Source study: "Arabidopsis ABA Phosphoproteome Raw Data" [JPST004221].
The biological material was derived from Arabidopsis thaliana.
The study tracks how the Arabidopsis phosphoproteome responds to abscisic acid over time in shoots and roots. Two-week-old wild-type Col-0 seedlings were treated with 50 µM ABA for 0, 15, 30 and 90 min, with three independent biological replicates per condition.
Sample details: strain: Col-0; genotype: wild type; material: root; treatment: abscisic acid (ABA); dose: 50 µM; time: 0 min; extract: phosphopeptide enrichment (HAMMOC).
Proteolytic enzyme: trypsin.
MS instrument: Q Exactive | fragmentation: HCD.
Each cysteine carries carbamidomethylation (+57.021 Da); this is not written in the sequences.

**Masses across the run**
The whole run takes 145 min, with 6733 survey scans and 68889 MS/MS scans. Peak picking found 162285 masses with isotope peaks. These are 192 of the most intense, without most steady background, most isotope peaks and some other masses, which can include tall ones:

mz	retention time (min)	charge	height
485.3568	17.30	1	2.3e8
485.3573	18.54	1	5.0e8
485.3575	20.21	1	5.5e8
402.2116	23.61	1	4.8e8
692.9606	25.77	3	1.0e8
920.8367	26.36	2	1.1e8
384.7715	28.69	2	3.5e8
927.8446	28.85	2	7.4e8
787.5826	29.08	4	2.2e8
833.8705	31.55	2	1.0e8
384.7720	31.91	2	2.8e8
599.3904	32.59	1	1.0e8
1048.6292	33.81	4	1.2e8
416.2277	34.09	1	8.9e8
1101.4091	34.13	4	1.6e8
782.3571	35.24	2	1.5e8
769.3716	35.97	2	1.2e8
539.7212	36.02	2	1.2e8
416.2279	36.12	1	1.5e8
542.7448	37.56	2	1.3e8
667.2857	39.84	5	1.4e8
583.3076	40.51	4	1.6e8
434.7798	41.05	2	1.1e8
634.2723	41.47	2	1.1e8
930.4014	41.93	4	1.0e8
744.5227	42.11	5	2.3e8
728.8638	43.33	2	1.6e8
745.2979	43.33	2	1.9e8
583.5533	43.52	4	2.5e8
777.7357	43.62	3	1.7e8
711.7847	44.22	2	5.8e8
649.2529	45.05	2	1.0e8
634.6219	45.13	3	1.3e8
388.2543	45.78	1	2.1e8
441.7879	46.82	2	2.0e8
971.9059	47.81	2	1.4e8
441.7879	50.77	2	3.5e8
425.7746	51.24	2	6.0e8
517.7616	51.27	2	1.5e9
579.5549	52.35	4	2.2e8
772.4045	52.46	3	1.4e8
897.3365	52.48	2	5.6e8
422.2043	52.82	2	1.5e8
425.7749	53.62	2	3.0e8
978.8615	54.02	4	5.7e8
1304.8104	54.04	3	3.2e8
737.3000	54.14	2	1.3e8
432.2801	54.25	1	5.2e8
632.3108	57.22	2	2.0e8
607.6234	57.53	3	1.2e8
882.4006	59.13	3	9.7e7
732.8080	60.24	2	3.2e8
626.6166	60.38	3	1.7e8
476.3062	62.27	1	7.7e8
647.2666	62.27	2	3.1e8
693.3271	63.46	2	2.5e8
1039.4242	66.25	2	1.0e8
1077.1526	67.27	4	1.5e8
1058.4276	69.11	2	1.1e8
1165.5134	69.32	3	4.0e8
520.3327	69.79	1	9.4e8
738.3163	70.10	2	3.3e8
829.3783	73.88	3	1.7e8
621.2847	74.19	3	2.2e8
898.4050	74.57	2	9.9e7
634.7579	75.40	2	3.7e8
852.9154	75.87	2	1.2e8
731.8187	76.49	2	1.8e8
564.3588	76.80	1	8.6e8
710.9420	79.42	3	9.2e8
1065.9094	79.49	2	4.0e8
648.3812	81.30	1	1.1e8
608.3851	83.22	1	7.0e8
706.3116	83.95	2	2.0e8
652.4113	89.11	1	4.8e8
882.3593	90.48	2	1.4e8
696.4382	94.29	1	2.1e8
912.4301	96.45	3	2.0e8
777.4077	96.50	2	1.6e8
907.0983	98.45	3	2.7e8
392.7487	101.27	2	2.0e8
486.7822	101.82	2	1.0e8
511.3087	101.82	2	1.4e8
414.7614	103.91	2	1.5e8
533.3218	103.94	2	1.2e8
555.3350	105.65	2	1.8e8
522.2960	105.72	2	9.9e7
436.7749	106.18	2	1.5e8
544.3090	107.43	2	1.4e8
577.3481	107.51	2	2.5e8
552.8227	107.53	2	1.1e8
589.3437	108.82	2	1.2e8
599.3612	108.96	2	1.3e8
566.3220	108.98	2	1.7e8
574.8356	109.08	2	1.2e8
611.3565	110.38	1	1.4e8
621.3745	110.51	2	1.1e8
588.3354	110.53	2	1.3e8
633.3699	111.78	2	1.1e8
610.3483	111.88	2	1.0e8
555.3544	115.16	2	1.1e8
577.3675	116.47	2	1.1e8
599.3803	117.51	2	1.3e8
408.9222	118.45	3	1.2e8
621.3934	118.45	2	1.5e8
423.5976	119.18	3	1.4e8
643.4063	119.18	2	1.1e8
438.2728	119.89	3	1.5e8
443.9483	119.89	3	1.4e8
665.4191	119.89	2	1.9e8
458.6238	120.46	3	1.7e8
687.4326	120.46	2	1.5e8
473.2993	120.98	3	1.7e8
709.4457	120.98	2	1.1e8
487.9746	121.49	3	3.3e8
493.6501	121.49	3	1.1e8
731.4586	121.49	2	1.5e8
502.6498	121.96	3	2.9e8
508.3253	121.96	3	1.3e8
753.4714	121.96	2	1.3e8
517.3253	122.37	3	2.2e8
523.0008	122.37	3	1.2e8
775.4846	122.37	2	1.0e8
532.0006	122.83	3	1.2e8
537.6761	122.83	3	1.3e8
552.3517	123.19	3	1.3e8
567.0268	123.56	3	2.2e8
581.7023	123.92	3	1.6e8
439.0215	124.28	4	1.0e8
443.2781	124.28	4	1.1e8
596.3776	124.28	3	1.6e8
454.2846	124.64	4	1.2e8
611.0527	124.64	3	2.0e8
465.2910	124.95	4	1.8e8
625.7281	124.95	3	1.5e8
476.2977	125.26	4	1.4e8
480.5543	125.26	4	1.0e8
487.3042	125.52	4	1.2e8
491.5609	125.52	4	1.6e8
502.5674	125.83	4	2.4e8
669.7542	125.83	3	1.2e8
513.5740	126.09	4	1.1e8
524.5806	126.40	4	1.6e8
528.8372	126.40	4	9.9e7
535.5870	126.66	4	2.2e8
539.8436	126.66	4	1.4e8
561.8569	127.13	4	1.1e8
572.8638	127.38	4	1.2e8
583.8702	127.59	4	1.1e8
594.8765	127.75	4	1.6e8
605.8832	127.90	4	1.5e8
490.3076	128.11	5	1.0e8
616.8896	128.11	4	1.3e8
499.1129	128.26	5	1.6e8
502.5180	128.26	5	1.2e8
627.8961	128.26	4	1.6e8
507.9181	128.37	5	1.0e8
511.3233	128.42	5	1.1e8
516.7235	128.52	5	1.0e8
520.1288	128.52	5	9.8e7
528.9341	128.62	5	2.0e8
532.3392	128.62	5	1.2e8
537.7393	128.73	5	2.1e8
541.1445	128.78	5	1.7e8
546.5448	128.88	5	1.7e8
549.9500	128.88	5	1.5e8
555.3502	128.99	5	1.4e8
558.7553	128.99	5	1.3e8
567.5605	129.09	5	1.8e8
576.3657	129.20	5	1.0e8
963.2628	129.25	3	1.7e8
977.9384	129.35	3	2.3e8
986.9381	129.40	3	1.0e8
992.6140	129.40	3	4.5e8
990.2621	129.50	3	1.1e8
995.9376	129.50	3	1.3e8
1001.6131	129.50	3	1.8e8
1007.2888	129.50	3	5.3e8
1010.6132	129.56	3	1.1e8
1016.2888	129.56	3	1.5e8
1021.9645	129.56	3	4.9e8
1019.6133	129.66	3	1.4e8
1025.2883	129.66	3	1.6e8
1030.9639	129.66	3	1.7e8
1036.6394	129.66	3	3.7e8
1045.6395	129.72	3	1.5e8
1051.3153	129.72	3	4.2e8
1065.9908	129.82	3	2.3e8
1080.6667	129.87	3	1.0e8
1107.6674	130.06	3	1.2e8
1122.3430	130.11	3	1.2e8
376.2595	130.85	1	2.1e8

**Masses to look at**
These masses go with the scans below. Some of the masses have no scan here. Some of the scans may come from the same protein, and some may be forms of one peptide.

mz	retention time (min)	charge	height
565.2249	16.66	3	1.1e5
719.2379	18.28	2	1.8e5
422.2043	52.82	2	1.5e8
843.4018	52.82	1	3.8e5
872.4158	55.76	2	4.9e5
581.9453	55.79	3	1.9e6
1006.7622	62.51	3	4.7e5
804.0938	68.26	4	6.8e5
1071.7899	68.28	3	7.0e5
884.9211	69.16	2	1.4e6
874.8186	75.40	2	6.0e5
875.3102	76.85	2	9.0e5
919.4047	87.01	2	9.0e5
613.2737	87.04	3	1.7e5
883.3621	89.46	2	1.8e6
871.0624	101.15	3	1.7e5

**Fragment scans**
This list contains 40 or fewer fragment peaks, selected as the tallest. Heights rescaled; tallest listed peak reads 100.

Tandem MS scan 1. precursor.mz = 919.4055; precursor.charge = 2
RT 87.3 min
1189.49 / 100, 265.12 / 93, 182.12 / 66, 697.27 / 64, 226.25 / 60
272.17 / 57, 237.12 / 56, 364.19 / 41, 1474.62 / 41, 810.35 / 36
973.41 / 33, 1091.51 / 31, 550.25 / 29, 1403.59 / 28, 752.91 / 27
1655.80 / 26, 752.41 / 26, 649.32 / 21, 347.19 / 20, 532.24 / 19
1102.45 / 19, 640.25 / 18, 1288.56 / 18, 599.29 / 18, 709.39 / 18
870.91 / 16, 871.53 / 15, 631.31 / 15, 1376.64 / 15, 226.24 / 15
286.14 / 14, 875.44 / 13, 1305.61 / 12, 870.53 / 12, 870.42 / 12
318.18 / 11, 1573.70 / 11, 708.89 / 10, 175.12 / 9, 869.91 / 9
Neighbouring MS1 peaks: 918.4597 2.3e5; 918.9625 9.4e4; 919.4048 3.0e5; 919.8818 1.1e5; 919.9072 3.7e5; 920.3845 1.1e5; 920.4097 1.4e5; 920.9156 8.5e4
Ions assigned: 1189.49 [y10] | 265.12 [b2] | 697.27 [y6] | 272.17 [y2] | 237.12 [a2] | 364.19 [b3] | 1474.62 [y13] | 810.35 [y7] | 973.41 [y8] | 1091.51 [y10-H3PO4] | 550.25 [b5] | 1403.59 [y12] | 649.32 [b6] | 532.24 [b5-H2O] | 1102.45 [y9] | 640.25 [y5] | 1288.56 [y11] | 599.29 [y6-H3PO4] | 631.31 [b6-H2O] | 1376.64 [y13-H3PO4] | 286.14 [internal VAD] | 875.44 [y8-H3PO4] | 1305.61 [y12-H3PO4] | 870.42 [parent-H3PO4²⁺] | 1573.70 [y14] | 175.12 [y1]
Best match: TYVADVSEYLGSNS[Phospho]PR
Probability correct: 0.95
From: Plant intracellular Ras-group-related LRR protein 9 (PIRL9, Q8VYG9)

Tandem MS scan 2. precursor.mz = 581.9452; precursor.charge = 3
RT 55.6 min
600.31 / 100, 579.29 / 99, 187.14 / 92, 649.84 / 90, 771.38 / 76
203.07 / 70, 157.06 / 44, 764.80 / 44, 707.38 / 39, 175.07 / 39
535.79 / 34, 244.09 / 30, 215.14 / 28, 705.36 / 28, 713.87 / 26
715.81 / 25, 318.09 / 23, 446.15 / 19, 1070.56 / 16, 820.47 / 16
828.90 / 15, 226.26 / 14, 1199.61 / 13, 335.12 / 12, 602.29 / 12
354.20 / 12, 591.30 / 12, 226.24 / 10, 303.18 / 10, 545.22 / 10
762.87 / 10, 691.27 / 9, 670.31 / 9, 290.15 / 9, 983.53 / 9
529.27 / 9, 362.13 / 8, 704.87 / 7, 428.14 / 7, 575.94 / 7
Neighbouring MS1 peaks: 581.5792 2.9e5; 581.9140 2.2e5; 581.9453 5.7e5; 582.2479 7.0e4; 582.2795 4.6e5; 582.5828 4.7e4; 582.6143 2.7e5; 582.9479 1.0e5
Ions assigned: 600.31 [y10²⁺] | 579.29 [y5] | 649.84 [y11²⁺] | 771.38 [y13²⁺] | 203.07 [b2] | 707.38 [y6] | 175.07 [a2] | 535.79 [y9²⁺] | 244.09 [internal DQ] | 705.36 [y12-NH3²⁺] | 713.87 [y12²⁺] | 318.09 [b3] | 446.15 [b4] | 1070.56 [y9] | 820.47 [y7] | 828.90 [y14²⁺] | 1199.61 [y10] | 354.20 [y6²⁺] | 591.30 [y10-H2O²⁺] | 545.22 [b5] | 762.87 [y13-NH3²⁺] | 290.15 [y5²⁺] | 983.53 [y8] | 704.87 [y12-H2O²⁺] | 428.14 [b4-H2O] | 575.94 [parent-H2O³⁺]
Best match: SDDQVESYIKPSYGR
Probability correct: 0.99
From: Uncharacterized protein At5g39570 (At5g39570, Q9FKA5)

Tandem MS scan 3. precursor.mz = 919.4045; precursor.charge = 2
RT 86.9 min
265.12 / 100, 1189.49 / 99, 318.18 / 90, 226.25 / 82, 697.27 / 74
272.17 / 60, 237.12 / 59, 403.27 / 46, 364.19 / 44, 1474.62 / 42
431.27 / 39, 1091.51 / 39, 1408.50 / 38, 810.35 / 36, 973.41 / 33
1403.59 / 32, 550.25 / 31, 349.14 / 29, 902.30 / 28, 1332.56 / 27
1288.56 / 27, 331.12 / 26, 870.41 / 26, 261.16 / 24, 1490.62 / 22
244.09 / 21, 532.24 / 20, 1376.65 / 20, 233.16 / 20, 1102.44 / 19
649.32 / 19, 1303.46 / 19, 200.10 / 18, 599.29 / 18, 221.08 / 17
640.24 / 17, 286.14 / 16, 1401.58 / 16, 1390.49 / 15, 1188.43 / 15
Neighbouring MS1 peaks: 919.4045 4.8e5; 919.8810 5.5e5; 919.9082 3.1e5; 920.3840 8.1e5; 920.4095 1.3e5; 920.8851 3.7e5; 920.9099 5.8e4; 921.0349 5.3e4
Same precursor as scan 1 and at about the same time. Shared peaks include that scan's y5, y6, y7, y8, y10, y11, y12 and y13.
Ions assigned: 265.12 [b2] | 1189.49 [y10] | 697.27 [y6] | 272.17 [y2] | 237.12 [a2] | 364.19 [b3] | 1474.62 [y13] | 1091.51 [y10-H3PO4] | 810.35 [y7] | 973.41 [y8] | 1403.59 [y12] | 550.25 [b5] | 1288.56 [y11] | 870.41 [parent-H3PO4²⁺] | 532.24 [b5-H2O] | 1376.65 [y13-H3PO4] | 649.32 [b6] | 599.29 [y6-H3PO4] | 640.24 [y5] | 286.14 [internal VAD]
Best match: TYVADVSEYLGSNS[Phospho]PR
Probability correct: 0.95
From: Plant intracellular Ras-group-related LRR protein 9 (PIRL9, Q8VYG9)
Further peaks fit a co-eluting peptide: IFGLPDDDNTEDSAQDS/2 at m/z 919.88, with 221.08 [y2] | 261.16 [b2] | 318.18 [b3] | 349.14 [y3] | 431.27 [b4] | 1332.56 [b12] | 1408.50 [y13] | 1490.62 [b14]

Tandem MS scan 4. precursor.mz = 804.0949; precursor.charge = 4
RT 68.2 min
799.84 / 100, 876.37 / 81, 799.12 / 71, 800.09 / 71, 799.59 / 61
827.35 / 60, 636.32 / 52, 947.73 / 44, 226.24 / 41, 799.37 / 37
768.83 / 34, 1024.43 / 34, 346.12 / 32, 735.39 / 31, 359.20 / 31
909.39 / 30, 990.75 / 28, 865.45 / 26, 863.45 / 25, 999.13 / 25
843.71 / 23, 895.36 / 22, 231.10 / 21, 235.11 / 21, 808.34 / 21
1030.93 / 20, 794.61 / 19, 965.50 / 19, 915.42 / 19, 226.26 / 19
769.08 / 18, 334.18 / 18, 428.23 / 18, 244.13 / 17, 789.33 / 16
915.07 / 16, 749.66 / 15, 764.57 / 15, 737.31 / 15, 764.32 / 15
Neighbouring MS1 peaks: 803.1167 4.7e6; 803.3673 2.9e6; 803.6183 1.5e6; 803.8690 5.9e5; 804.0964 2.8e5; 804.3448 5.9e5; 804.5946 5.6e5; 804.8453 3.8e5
Ions assigned: 799.84 [parent-NH3⁴⁺] | 876.37 [y24³⁺] | 800.09 [parent-NH3⁴⁺ 13C] | 799.59 [parent-H2O⁴⁺] | 827.35 [y23³⁺] | 947.73 [y26³⁺] | 1024.43 [y28³⁺] | 346.12 [internal TED] | 359.20 [y3] | 909.39 [y25³⁺] | 990.75 [y27³⁺] | 895.36 [y16²⁺] | 231.10 [internal TE] | 808.34 [y22³⁺] | 428.23 [y4-H3PO4] | 244.13 [b3] | 789.33 [y21³⁺]
Best match: AATEDVFGGPDHNIDSDTSLDDSEAKS[Phospho]PSR
Probability correct: 0.80
Alternative assignments: something unlisted [0.20]
From: Formin-like protein 16 (FH16, Q9FF15), if the peptide is right

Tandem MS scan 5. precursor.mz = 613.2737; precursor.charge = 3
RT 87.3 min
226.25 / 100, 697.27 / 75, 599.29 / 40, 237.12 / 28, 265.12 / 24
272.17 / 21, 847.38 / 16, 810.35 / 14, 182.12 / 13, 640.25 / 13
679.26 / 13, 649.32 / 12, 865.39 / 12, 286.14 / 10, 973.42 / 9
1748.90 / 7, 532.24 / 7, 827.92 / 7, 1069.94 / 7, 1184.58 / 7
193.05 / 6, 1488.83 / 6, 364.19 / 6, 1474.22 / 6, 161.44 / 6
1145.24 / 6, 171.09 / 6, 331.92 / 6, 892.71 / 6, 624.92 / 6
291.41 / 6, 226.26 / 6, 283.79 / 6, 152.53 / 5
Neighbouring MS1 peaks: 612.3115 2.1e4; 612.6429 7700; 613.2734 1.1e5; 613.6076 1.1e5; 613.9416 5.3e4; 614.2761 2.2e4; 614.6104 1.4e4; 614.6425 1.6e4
The same neutral mass as scan 1, in a different charge state and at about the same time. Recurring here: scan 1's b2, b3, b6, y2, y5, y6, y7 and y8.
Ions assigned: 697.27 [y6] | 599.29 [y6-H3PO4] | 237.12 [a2] | 265.12 [b2] | 272.17 [y2] | 847.38 [b8-H2O] | 810.35 [y7] | 640.25 [y5] | 679.26 [y6-H2O] | 649.32 [b6] | 865.39 [b8] | 286.14 [internal VAD] | 973.42 [y8] | 532.24 [b5-H2O] | 364.19 [b3]
Best match: TYVADVSEYLGSNS[Phospho]PR
Probability correct: 0.95
Alternative assignments: TYVADVSEYLGS[Phospho]NSPR [0.05]
These differ only in where the modification sits.
From: Plant intracellular Ras-group-related LRR protein 9 (PIRL9, Q8VYG9)

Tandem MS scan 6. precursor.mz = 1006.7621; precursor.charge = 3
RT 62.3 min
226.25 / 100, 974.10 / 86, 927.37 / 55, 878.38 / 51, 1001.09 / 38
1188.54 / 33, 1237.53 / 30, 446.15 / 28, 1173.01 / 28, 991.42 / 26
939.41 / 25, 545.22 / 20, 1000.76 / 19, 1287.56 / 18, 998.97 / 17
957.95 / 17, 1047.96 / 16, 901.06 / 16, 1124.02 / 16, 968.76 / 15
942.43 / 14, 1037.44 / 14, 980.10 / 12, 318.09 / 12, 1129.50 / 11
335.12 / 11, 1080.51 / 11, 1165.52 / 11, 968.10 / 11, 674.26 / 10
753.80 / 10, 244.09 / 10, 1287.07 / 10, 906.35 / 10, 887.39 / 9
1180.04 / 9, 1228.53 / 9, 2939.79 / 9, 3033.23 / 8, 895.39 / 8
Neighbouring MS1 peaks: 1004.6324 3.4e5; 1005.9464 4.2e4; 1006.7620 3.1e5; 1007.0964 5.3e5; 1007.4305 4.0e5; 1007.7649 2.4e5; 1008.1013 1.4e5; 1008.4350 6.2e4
Compared with scan 2, this peptide measures about 1274.45 Da heavier. The peaks in common include that scan's b3, b4 and b5. Shifted by that mass, divided by the ion's charge: that scan's y5²⁺ to 927.37 (y15²⁺ here), y6²⁺ to 991.42 (y16²⁺ here), y9²⁺ to 1173.01 (y19²⁺ here), y10²⁺ to 1237.53 (y20²⁺ here), y11²⁺ to 1287.07 (y21²⁺ here).
Ions assigned: 974.10 [parent-H3PO4³⁺] | 927.37 [y15²⁺] | 878.38 [y15-H3PO4²⁺] | 1001.09 [parent-NH3³⁺] | 1188.54 [y20-H3PO4²⁺] | 1237.53 [y20²⁺] | 446.15 [b4] | 1173.01 [y19²⁺] | 991.42 [y16²⁺] | 939.41 [y23³⁺] | 545.22 [b5] | 1000.76 [parent-H2O³⁺] | 1287.56 [y21²⁺ 13C] | 998.97 [y17-H3PO4²⁺] | 1047.96 [y17²⁺] | 901.06 [y22³⁺] | 1124.02 [y19-H3PO4²⁺] | 942.43 [y16-H3PO4²⁺] | 1037.44 [b9] | 318.09 [b3] | 1129.50 [y18²⁺] | 1080.51 [y18-H3PO4²⁺] | 1165.52 [b10] | 674.26 [b6] | 753.80 [y12²⁺] | 244.09 [internal DQ] | 1287.07 [y21²⁺] | 906.35 [b8-H2O] | 1228.53 [y20-H2O²⁺]
Best match: SDDQVESYIKPSYGRSEEQEEGS[Phospho]YR
Probability correct: 0.70
Alternative assignments: SDDQVESYIKPSYGRS[Phospho]EEQEEGSYR [0.20]
These differ only in where the modification sits.
From: Uncharacterized protein At5g39570 (At5g39570, Q9FKA5)

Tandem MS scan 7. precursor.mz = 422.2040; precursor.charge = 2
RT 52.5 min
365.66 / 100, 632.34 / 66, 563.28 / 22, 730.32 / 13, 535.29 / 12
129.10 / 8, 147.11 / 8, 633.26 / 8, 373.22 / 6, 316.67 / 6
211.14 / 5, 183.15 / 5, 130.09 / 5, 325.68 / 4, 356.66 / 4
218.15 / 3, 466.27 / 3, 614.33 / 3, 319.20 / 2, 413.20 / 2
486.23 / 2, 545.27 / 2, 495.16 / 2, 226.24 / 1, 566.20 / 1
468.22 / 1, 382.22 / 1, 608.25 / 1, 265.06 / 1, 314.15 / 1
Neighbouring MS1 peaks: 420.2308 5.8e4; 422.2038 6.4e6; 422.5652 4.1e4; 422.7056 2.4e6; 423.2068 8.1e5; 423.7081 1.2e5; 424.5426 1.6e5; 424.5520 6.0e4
Ions assigned: 365.66 [y6²⁺] | 632.34 [y6-H3PO4] | 730.32 [y6] | 535.29 [y5-H3PO4] | 129.10 [y1-H2O] | 147.11 [y1] | 633.26 [y5] | 373.22 [parent-H3PO4²⁺] | 316.67 [y6-H3PO4²⁺] | 211.14 [b2] | 183.15 [a2] | 130.09 [y1-NH3] | 356.66 [y6-H2O²⁺] | 218.15 [y2] | 466.27 [y4] | 319.20 [y3] | 413.20 [parent-H2O²⁺] | 608.25 [b5-H2O] | 265.06 [internal PS[Phospho]]
Best match: LPS[Phospho]FTAK
Probability correct: 0.99
From: Plant intracellular Ras-group-related LRR protein 9 (PIRL9, Q8VYG9) (or a close relative)

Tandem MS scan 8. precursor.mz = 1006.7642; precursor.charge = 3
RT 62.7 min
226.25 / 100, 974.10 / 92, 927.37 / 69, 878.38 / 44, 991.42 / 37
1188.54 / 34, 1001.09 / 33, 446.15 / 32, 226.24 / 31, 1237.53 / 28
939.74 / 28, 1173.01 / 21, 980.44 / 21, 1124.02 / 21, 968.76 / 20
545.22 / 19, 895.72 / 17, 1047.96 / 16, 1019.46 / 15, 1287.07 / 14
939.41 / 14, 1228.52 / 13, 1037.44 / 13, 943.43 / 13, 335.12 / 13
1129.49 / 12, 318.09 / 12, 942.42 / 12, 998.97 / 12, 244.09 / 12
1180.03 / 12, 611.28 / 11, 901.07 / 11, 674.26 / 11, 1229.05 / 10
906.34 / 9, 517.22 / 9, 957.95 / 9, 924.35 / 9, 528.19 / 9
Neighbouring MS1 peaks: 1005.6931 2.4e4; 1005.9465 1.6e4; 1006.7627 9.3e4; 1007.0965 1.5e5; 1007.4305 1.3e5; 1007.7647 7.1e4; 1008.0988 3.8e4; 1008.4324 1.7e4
Ions assigned: 974.10 [parent-H3PO4³⁺] | 927.37 [y15²⁺] | 878.38 [y15-H3PO4²⁺] | 991.42 [y16²⁺] | 1188.54 [y20-H3PO4²⁺] | 1001.09 [parent-NH3³⁺] | 446.15 [b4] | 1237.53 [y20²⁺] | 939.74 [y23³⁺ 13C] | 1173.01 [y19²⁺] | 1124.02 [y19-H3PO4²⁺] | 545.22 [b5] | 1047.96 [y17²⁺] | 1287.07 [y21²⁺] | 939.41 [y23³⁺] | 1228.52 [y20-H2O²⁺] | 1037.44 [b9] | 1129.49 [y18²⁺] | 318.09 [b3] | 942.42 [y16-H3PO4²⁺] | 998.97 [y17-H3PO4²⁺] | 244.09 [internal DQ] | 611.28 [y5] | 901.07 [y22³⁺] | 674.26 [b6] | 906.34 [b8-H2O] | 517.22 [a5] | 924.35 [b8] | 528.19 [b5-NH3]
Best match: SDDQVESYIKPSYGRS[Phospho]EEQEEGSYR
Probability correct: 0.50
Alternative assignments: SDDQVESYIKPS[Phospho]YGRSEEQEEGSYR [0.35]; SDDQVESYIKPSYGRSEEQEEGS[Phospho]YR [0.05]
These differ only in where the modification sits.
From: Uncharacterized protein At5g39570 (At5g39570, Q9FKA5)

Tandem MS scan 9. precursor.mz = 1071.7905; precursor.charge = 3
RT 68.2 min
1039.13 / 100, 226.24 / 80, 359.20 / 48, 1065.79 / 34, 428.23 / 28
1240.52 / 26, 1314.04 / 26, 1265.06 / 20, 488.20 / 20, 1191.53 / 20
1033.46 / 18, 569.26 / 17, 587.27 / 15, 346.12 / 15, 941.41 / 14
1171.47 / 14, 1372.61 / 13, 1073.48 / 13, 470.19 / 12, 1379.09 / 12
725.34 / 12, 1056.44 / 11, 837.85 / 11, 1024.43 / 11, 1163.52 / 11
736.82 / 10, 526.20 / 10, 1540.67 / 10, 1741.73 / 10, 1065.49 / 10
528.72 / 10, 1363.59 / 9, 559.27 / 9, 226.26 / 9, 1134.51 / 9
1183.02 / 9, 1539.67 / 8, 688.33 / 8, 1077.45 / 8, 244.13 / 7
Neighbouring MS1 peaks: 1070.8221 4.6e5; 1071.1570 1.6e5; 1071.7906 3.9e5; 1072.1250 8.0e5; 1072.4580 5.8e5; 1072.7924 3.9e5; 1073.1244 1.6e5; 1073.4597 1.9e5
Ions assigned: 1039.13 [parent-H3PO4³⁺] | 359.20 [y3] | 1065.79 [parent-H2O³⁺] | 428.23 [y4-H3PO4] | 1240.52 [y23²⁺] | 1314.04 [y24²⁺] | 1265.06 [y24-H3PO4²⁺] | 488.20 [b5] | 1191.53 [y23-H3PO4²⁺] | 569.26 [b6-H2O] | 587.27 [b6] | 346.12 [internal TED] | 941.41 [y8] | 1171.47 [y10] | 1073.48 [y10-H3PO4] | 470.19 [b5-H2O] | 1379.09 [b27-H3PO4²⁺] | 725.34 [y6] | 1056.44 [y9] | 837.85 [y15²⁺] | 1024.43 [y28³⁺] | 736.82 [y13²⁺] | 526.20 [y4] | 1540.67 [b15 13C] | 1741.73 [b17] | 528.72 [y9²⁺] | 1363.59 [y25²⁺] | 559.27 [a6] | 1134.51 [y21-H3PO4²⁺] | 1539.67 [b15] | 1077.45 [y19²⁺] | 244.13 [b3]
Best match: AATEDVFGGPDHNIDSDTSLDDSEAKS[Phospho]PSR
Probability correct: 0.90
From: Formin-like protein 16 (FH16, Q9FF15)

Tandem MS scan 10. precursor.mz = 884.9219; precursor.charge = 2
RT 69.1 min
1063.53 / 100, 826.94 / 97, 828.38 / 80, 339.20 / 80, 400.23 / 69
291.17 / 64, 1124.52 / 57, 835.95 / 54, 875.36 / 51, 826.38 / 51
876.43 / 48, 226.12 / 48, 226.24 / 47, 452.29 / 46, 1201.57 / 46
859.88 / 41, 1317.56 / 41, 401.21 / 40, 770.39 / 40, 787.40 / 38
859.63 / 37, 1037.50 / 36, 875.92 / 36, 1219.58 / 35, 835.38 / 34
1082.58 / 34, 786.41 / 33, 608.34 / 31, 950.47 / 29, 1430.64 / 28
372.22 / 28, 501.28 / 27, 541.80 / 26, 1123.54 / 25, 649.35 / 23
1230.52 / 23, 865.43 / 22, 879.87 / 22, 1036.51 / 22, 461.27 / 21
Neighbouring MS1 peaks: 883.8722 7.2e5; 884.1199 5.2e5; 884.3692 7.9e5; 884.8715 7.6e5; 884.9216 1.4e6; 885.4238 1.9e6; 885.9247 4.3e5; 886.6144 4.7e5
Ions assigned: 1063.53 [y11] | 828.38 [y16²⁺] | 339.20 [b3] | 291.17 [y3] | 876.43 [parent-H2O²⁺ 13C] | 452.29 [b4] | 1317.56 [y13] | 875.92 [parent-H2O²⁺] | 1219.58 [y13-H3PO4] | 608.34 [b6-H3PO4] | 1430.64 [y14] | 649.35 [y7] | 1230.52 [y12] | 865.43 [y9] | 461.27 [y5]
Best match: LPQLSS[Phospho]PTSETSGIGSK
Probability correct: 0.98
From: NAC transcription factor 47 (NAC047, Q84TD6)

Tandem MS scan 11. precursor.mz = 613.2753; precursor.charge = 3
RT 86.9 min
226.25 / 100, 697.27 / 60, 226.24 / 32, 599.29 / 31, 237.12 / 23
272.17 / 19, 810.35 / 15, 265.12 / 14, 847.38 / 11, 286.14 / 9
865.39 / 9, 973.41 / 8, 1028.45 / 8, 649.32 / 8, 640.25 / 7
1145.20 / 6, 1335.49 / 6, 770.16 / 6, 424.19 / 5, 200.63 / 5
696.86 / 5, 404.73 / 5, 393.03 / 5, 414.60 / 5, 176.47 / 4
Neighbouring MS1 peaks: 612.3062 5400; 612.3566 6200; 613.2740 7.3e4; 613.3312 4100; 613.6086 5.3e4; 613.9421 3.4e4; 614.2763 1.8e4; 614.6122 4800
The same precursor as scan 5 and at about the same time. Shared peaks include that scan's b2, b6, b8, y2, y5, y6, y7 and y8.
Ions assigned: 697.27 [y6] | 599.29 [y6-H3PO4] | 237.12 [a2] | 272.17 [y2] | 810.35 [y7] | 265.12 [b2] | 847.38 [b8-H2O] | 286.14 [internal VAD] | 865.39 [b8] | 973.41 [y8] | 1028.45 [b9] | 649.32 [b6] | 640.25 [y5]
Best match: TYVADVSEYLGSNS[Phospho]PR
Probability correct: 0.80
Alternative assignments: TYVADVSEYLGS[Phospho]NSPR [0.10]
These differ only in where the modification sits.
From: Plant intracellular Ras-group-related LRR protein 9 (PIRL9, Q8VYG9)

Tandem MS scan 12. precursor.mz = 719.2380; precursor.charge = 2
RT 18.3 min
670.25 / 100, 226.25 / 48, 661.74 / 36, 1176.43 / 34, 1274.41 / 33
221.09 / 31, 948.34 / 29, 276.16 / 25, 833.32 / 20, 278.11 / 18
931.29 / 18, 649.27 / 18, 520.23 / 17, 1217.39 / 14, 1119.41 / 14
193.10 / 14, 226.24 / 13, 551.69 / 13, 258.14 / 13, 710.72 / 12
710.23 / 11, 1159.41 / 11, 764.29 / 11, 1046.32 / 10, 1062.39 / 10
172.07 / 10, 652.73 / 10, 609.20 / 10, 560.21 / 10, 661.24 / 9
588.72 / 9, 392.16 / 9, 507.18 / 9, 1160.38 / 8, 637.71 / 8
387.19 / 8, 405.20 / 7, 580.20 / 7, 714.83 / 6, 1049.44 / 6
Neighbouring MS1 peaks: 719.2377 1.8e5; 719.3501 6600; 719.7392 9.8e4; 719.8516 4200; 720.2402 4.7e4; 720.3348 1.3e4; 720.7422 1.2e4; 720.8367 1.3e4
Ions assigned: 670.25 [parent-H3PO4²⁺] | 1176.43 [y11-H3PO4] | 1274.41 [y11] | 221.09 [b2] | 948.34 [y8-H3PO4] | 276.16 [y2] | 833.32 [y7-H3PO4] | 278.11 [b3] | 931.29 [y7] | 649.27 [y5] | 520.23 [y4] | 1217.39 [y10] | 1119.41 [y10-H3PO4] | 193.10 [a2] | 258.14 [y2-H2O] | 710.72 [parent-NH3²⁺] | 710.23 [parent-H2O²⁺] | 764.29 [y6] | 1046.32 [y8] | 1062.39 [y9-H3PO4] | 172.07 [internal GN] | 609.20 [y10²⁺] | 560.21 [y10-H3PO4²⁺] | 588.72 [y11-H3PO4²⁺] | 392.16 [b4] | 507.18 [b5] | 637.71 [y11²⁺] | 387.19 [y3-H2O] | 405.20 [y3]
Best match: YGGNDS[Phospho]DEDEEK
Probability correct: 0.99
From: Uncharacterized protein At5g39570 (At5g39570, Q9FKA5)

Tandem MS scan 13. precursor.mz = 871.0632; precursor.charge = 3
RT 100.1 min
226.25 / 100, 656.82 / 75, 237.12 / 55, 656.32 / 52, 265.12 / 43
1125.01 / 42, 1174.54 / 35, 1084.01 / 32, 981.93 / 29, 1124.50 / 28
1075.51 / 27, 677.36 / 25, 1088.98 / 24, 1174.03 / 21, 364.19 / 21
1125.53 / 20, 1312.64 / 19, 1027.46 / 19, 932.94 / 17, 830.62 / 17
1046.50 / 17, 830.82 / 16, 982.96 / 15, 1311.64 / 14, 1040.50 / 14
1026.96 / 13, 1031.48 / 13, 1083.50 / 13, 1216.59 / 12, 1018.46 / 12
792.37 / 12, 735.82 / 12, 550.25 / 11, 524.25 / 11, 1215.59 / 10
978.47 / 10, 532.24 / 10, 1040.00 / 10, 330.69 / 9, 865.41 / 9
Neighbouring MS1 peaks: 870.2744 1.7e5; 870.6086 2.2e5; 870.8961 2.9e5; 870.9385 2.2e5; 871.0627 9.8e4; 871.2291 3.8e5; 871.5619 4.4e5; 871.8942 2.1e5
Relative to scan 5, this peptide measures about 773.37 Da heavier. The peaks in common include that scan's b2, b3 and b8.
Ions assigned: 237.12 [a2] | 265.12 [b2] | 1174.54 [y20²⁺ 13C] | 981.93 [y16²⁺] | 1124.50 [y19²⁺] | 1075.51 [y19-H3PO4²⁺] | 677.36 [y5] | 1088.98 [y18²⁺] | 1174.03 [y20²⁺] | 364.19 [b3] | 932.94 [y16-H3PO4²⁺] | 1040.50 [y18-H3PO4²⁺ 13C] | 1031.48 [y17²⁺] | 792.37 [y13²⁺] | 735.82 [y12²⁺] | 550.25 [b5] | 532.24 [b5-H2O] | 1040.00 [y18-H3PO4²⁺] | 865.41 [b8]
Best match: TYVADVSEYLGSNS[Phospho]PRDPYLER
Probability correct: 0.70
Alternative assignments: TYVADVSEYLGS[Phospho]NSPRDPYLER [0.20]
These differ only in where the modification sits.
From: Plant intracellular Ras-group-related LRR protein 9 (PIRL9, Q8VYG9)

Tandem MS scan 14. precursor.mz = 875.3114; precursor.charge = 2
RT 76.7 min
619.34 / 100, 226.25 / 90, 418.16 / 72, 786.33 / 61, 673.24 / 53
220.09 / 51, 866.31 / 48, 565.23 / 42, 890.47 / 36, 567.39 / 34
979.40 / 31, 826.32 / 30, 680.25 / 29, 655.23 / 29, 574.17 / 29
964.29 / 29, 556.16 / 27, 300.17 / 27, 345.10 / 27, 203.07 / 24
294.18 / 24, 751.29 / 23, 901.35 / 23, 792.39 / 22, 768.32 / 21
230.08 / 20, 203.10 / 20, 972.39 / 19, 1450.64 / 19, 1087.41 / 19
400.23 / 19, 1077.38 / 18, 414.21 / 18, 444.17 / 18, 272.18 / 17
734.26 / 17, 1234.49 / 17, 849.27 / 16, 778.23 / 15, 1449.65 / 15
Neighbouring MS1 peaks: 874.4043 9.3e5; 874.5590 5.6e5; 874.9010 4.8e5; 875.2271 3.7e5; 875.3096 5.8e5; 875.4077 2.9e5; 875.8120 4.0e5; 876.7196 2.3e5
Ions assigned: 418.16 [y4-H3PO4] | 786.33 [b9] | 673.24 [b8] | 220.09 [y2] | 565.23 [y5-H3PO4] | 979.40 [y9-H3PO4] | 826.32 [parent-H3PO4²⁺] | 680.25 [y6-H3PO4] | 655.23 [b8-H2O] | 574.17 [b7] | 964.29 [y8] | 556.16 [b7-H2O] | 345.10 [b4] | 203.07 [y2-NH3] | 751.29 [y7-H3PO4] | 901.35 [b10] | 768.32 [b9-H2O] | 230.08 [b3] | 972.39 [b11] | 1087.41 [b12] | 1077.38 [y9] | 1234.49 [b13] | 849.27 [y7] | 778.23 [y6]
Best match: GGDN[Deamidated]GGDVIDADFT[Phospho]DSN
Probability correct: 0.90
From: Heat shock 70 kDa protein 7, chloroplastic (HSP70-7, Q9LTX9)

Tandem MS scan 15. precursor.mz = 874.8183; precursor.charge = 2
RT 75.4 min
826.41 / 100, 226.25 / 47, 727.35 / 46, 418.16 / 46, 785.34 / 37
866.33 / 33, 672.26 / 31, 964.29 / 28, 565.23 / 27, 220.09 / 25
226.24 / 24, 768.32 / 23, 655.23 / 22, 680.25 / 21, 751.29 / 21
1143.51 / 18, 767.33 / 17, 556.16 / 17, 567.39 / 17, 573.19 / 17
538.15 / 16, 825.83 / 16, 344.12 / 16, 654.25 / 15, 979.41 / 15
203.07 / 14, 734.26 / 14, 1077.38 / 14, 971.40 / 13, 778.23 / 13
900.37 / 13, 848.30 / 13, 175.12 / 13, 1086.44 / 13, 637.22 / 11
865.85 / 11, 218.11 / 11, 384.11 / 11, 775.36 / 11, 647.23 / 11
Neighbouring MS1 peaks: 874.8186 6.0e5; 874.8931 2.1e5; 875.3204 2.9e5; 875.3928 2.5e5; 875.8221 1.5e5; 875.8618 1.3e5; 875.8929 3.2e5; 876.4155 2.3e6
Relative to scan 14, this peptide measures about 0.99 Da lighter. Shared peaks include that scan's y2, y6, y8 and y9. Shifted by that mass: that scan's b4 to 344.12, b7 to 573.19, b8 to 672.26, b9 to 785.34, b10 to 900.37.
Ions assigned: 418.16 [y4-H3PO4] | 785.34 [b9] | 672.26 [b8] | 964.29 [y8] | 565.23 [y5-H3PO4] | 220.09 [y2] | 768.32 [b9-NH3] | 655.23 [b8-NH3] | 680.25 [y6-H3PO4] | 751.29 [y7-H3PO4] | 767.33 [b9-H2O] | 556.16 [b7-NH3] | 573.19 [b7] | 825.83 [parent-H3PO4²⁺] | 344.12 [b4] | 654.25 [b8-H2O] | 979.41 [y9-H3PO4] | 203.07 [y2-NH3] | 1077.38 [y9] | 971.40 [b11] | 778.23 [y6] | 900.37 [b10] | 1086.44 [b12] | 384.11 [b5-NH3]
Best match: GGDNGGDVIDADFT[Phospho]DSN
Probability correct: 0.98
From: Heat shock 70 kDa protein 7, chloroplastic (HSP70-7, Q9LTX9)

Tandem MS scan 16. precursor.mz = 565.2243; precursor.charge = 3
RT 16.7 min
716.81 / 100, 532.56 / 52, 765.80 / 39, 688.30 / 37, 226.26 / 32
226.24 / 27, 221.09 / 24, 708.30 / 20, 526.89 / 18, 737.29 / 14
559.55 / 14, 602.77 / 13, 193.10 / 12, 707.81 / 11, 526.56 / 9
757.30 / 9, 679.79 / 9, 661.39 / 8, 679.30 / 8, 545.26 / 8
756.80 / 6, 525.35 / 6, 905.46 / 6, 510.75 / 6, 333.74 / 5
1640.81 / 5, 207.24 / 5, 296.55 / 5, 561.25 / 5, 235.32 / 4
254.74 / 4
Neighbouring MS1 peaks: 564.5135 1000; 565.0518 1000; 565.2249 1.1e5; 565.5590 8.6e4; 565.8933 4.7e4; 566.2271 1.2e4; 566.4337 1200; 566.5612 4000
Relative to scan 12, this peptide measures about 256.19 Da heavier. The peaks in common include scan 12's b2. Moved by the same mass, divided by the ion's charge: that scan's y3 to 661.39 (y5 here), y5 to 905.46 (y7 here), y10²⁺ to 737.29 (y12²⁺ here), y11²⁺ to 765.80 (y13²⁺ here).
Ions assigned: 716.81 [y13-H3PO4²⁺] | 532.56 [parent-H3PO4³⁺] | 765.80 [y13²⁺] | 688.30 [y12-H3PO4²⁺] | 221.09 [b2] | 737.29 [y12²⁺] | 559.55 [parent-NH3³⁺] | 602.77 [y10-H3PO4²⁺] | 193.10 [a2] | 757.30 [y13-NH3²⁺] | 661.39 [y5] | 545.26 [y9-H3PO4²⁺] | 756.80 [y13-H2O²⁺] | 905.46 [y7] | 510.75 [y8²⁺]
Best match: YGGNDS[Phospho]DEDEEKKK
Probability correct: 0.98
From: Uncharacterized protein At5g39570 (At5g39570, Q9FKA5)

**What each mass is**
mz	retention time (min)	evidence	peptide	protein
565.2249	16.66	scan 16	YGGNDS[Phospho]DEDEEKKK	At5g39570
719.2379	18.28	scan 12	YGGNDS[Phospho]DEDEEK	At5g39570
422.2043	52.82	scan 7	LPS[Phospho]FTAK	PIRL9 (or a close relative)
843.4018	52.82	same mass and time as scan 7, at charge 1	LPS[Phospho]FTAK	PIRL9 (or a close relative)
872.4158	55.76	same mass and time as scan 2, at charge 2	SDDQVESYIKPSYGR	At5g39570
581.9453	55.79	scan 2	SDDQVESYIKPSYGR	At5g39570
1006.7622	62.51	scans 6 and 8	SDDQVESYIKPSYGRSEEQEEGS[Phospho]YR (site uncertain)	At5g39570
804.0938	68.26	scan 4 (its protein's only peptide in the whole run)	AATEDVFGGPDHNIDSDTSLDDSEAKS[Phospho]PSR (uncertain)	FH16, if the peptide is right (rests on one peptide)
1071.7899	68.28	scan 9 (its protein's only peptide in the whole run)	AATEDVFGGPDHNIDSDTSLDDSEAKS[Phospho]PSR	FH16 (rests on one peptide)
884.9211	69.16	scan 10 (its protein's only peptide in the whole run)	LPQLSS[Phospho]PTSETSGIGSK	NAC047 (rests on one peptide)
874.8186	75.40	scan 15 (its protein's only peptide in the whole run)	GGDNGGDVIDADFT[Phospho]DSN	HSP70-7 (rests on one peptide)
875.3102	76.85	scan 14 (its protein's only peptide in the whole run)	GGDN[Deamidated]GGDVIDADFT[Phospho]DSN	HSP70-7 (rests on one peptide)
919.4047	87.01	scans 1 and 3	TYVADVSEYLGSNS[Phospho]PR	PIRL9
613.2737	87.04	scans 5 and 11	TYVADVSEYLGSNS[Phospho]PR (site uncertain)	PIRL9
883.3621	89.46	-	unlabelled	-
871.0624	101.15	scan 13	TYVADVSEYLGSNS[Phospho]PRDPYLER (site uncertain)	PIRL9

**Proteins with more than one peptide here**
- Scans 1, 3, 5, 7, 11 and 13: 3 peptides of Plant intracellular Ras-group-related LRR protein 9 (PIRL9, Q8VYG9). These scans cover residues 20-26 and 476-497 of its 499 residues. 1 of the peptides could also come from a close relative.
- Scans 2, 6, 8, 12 and 16: 4 peptides of Uncharacterized protein At5g39570 (At5g39570, Q9FKA5). These scans cover residues 276-300 and 352-365 of its 381 residues.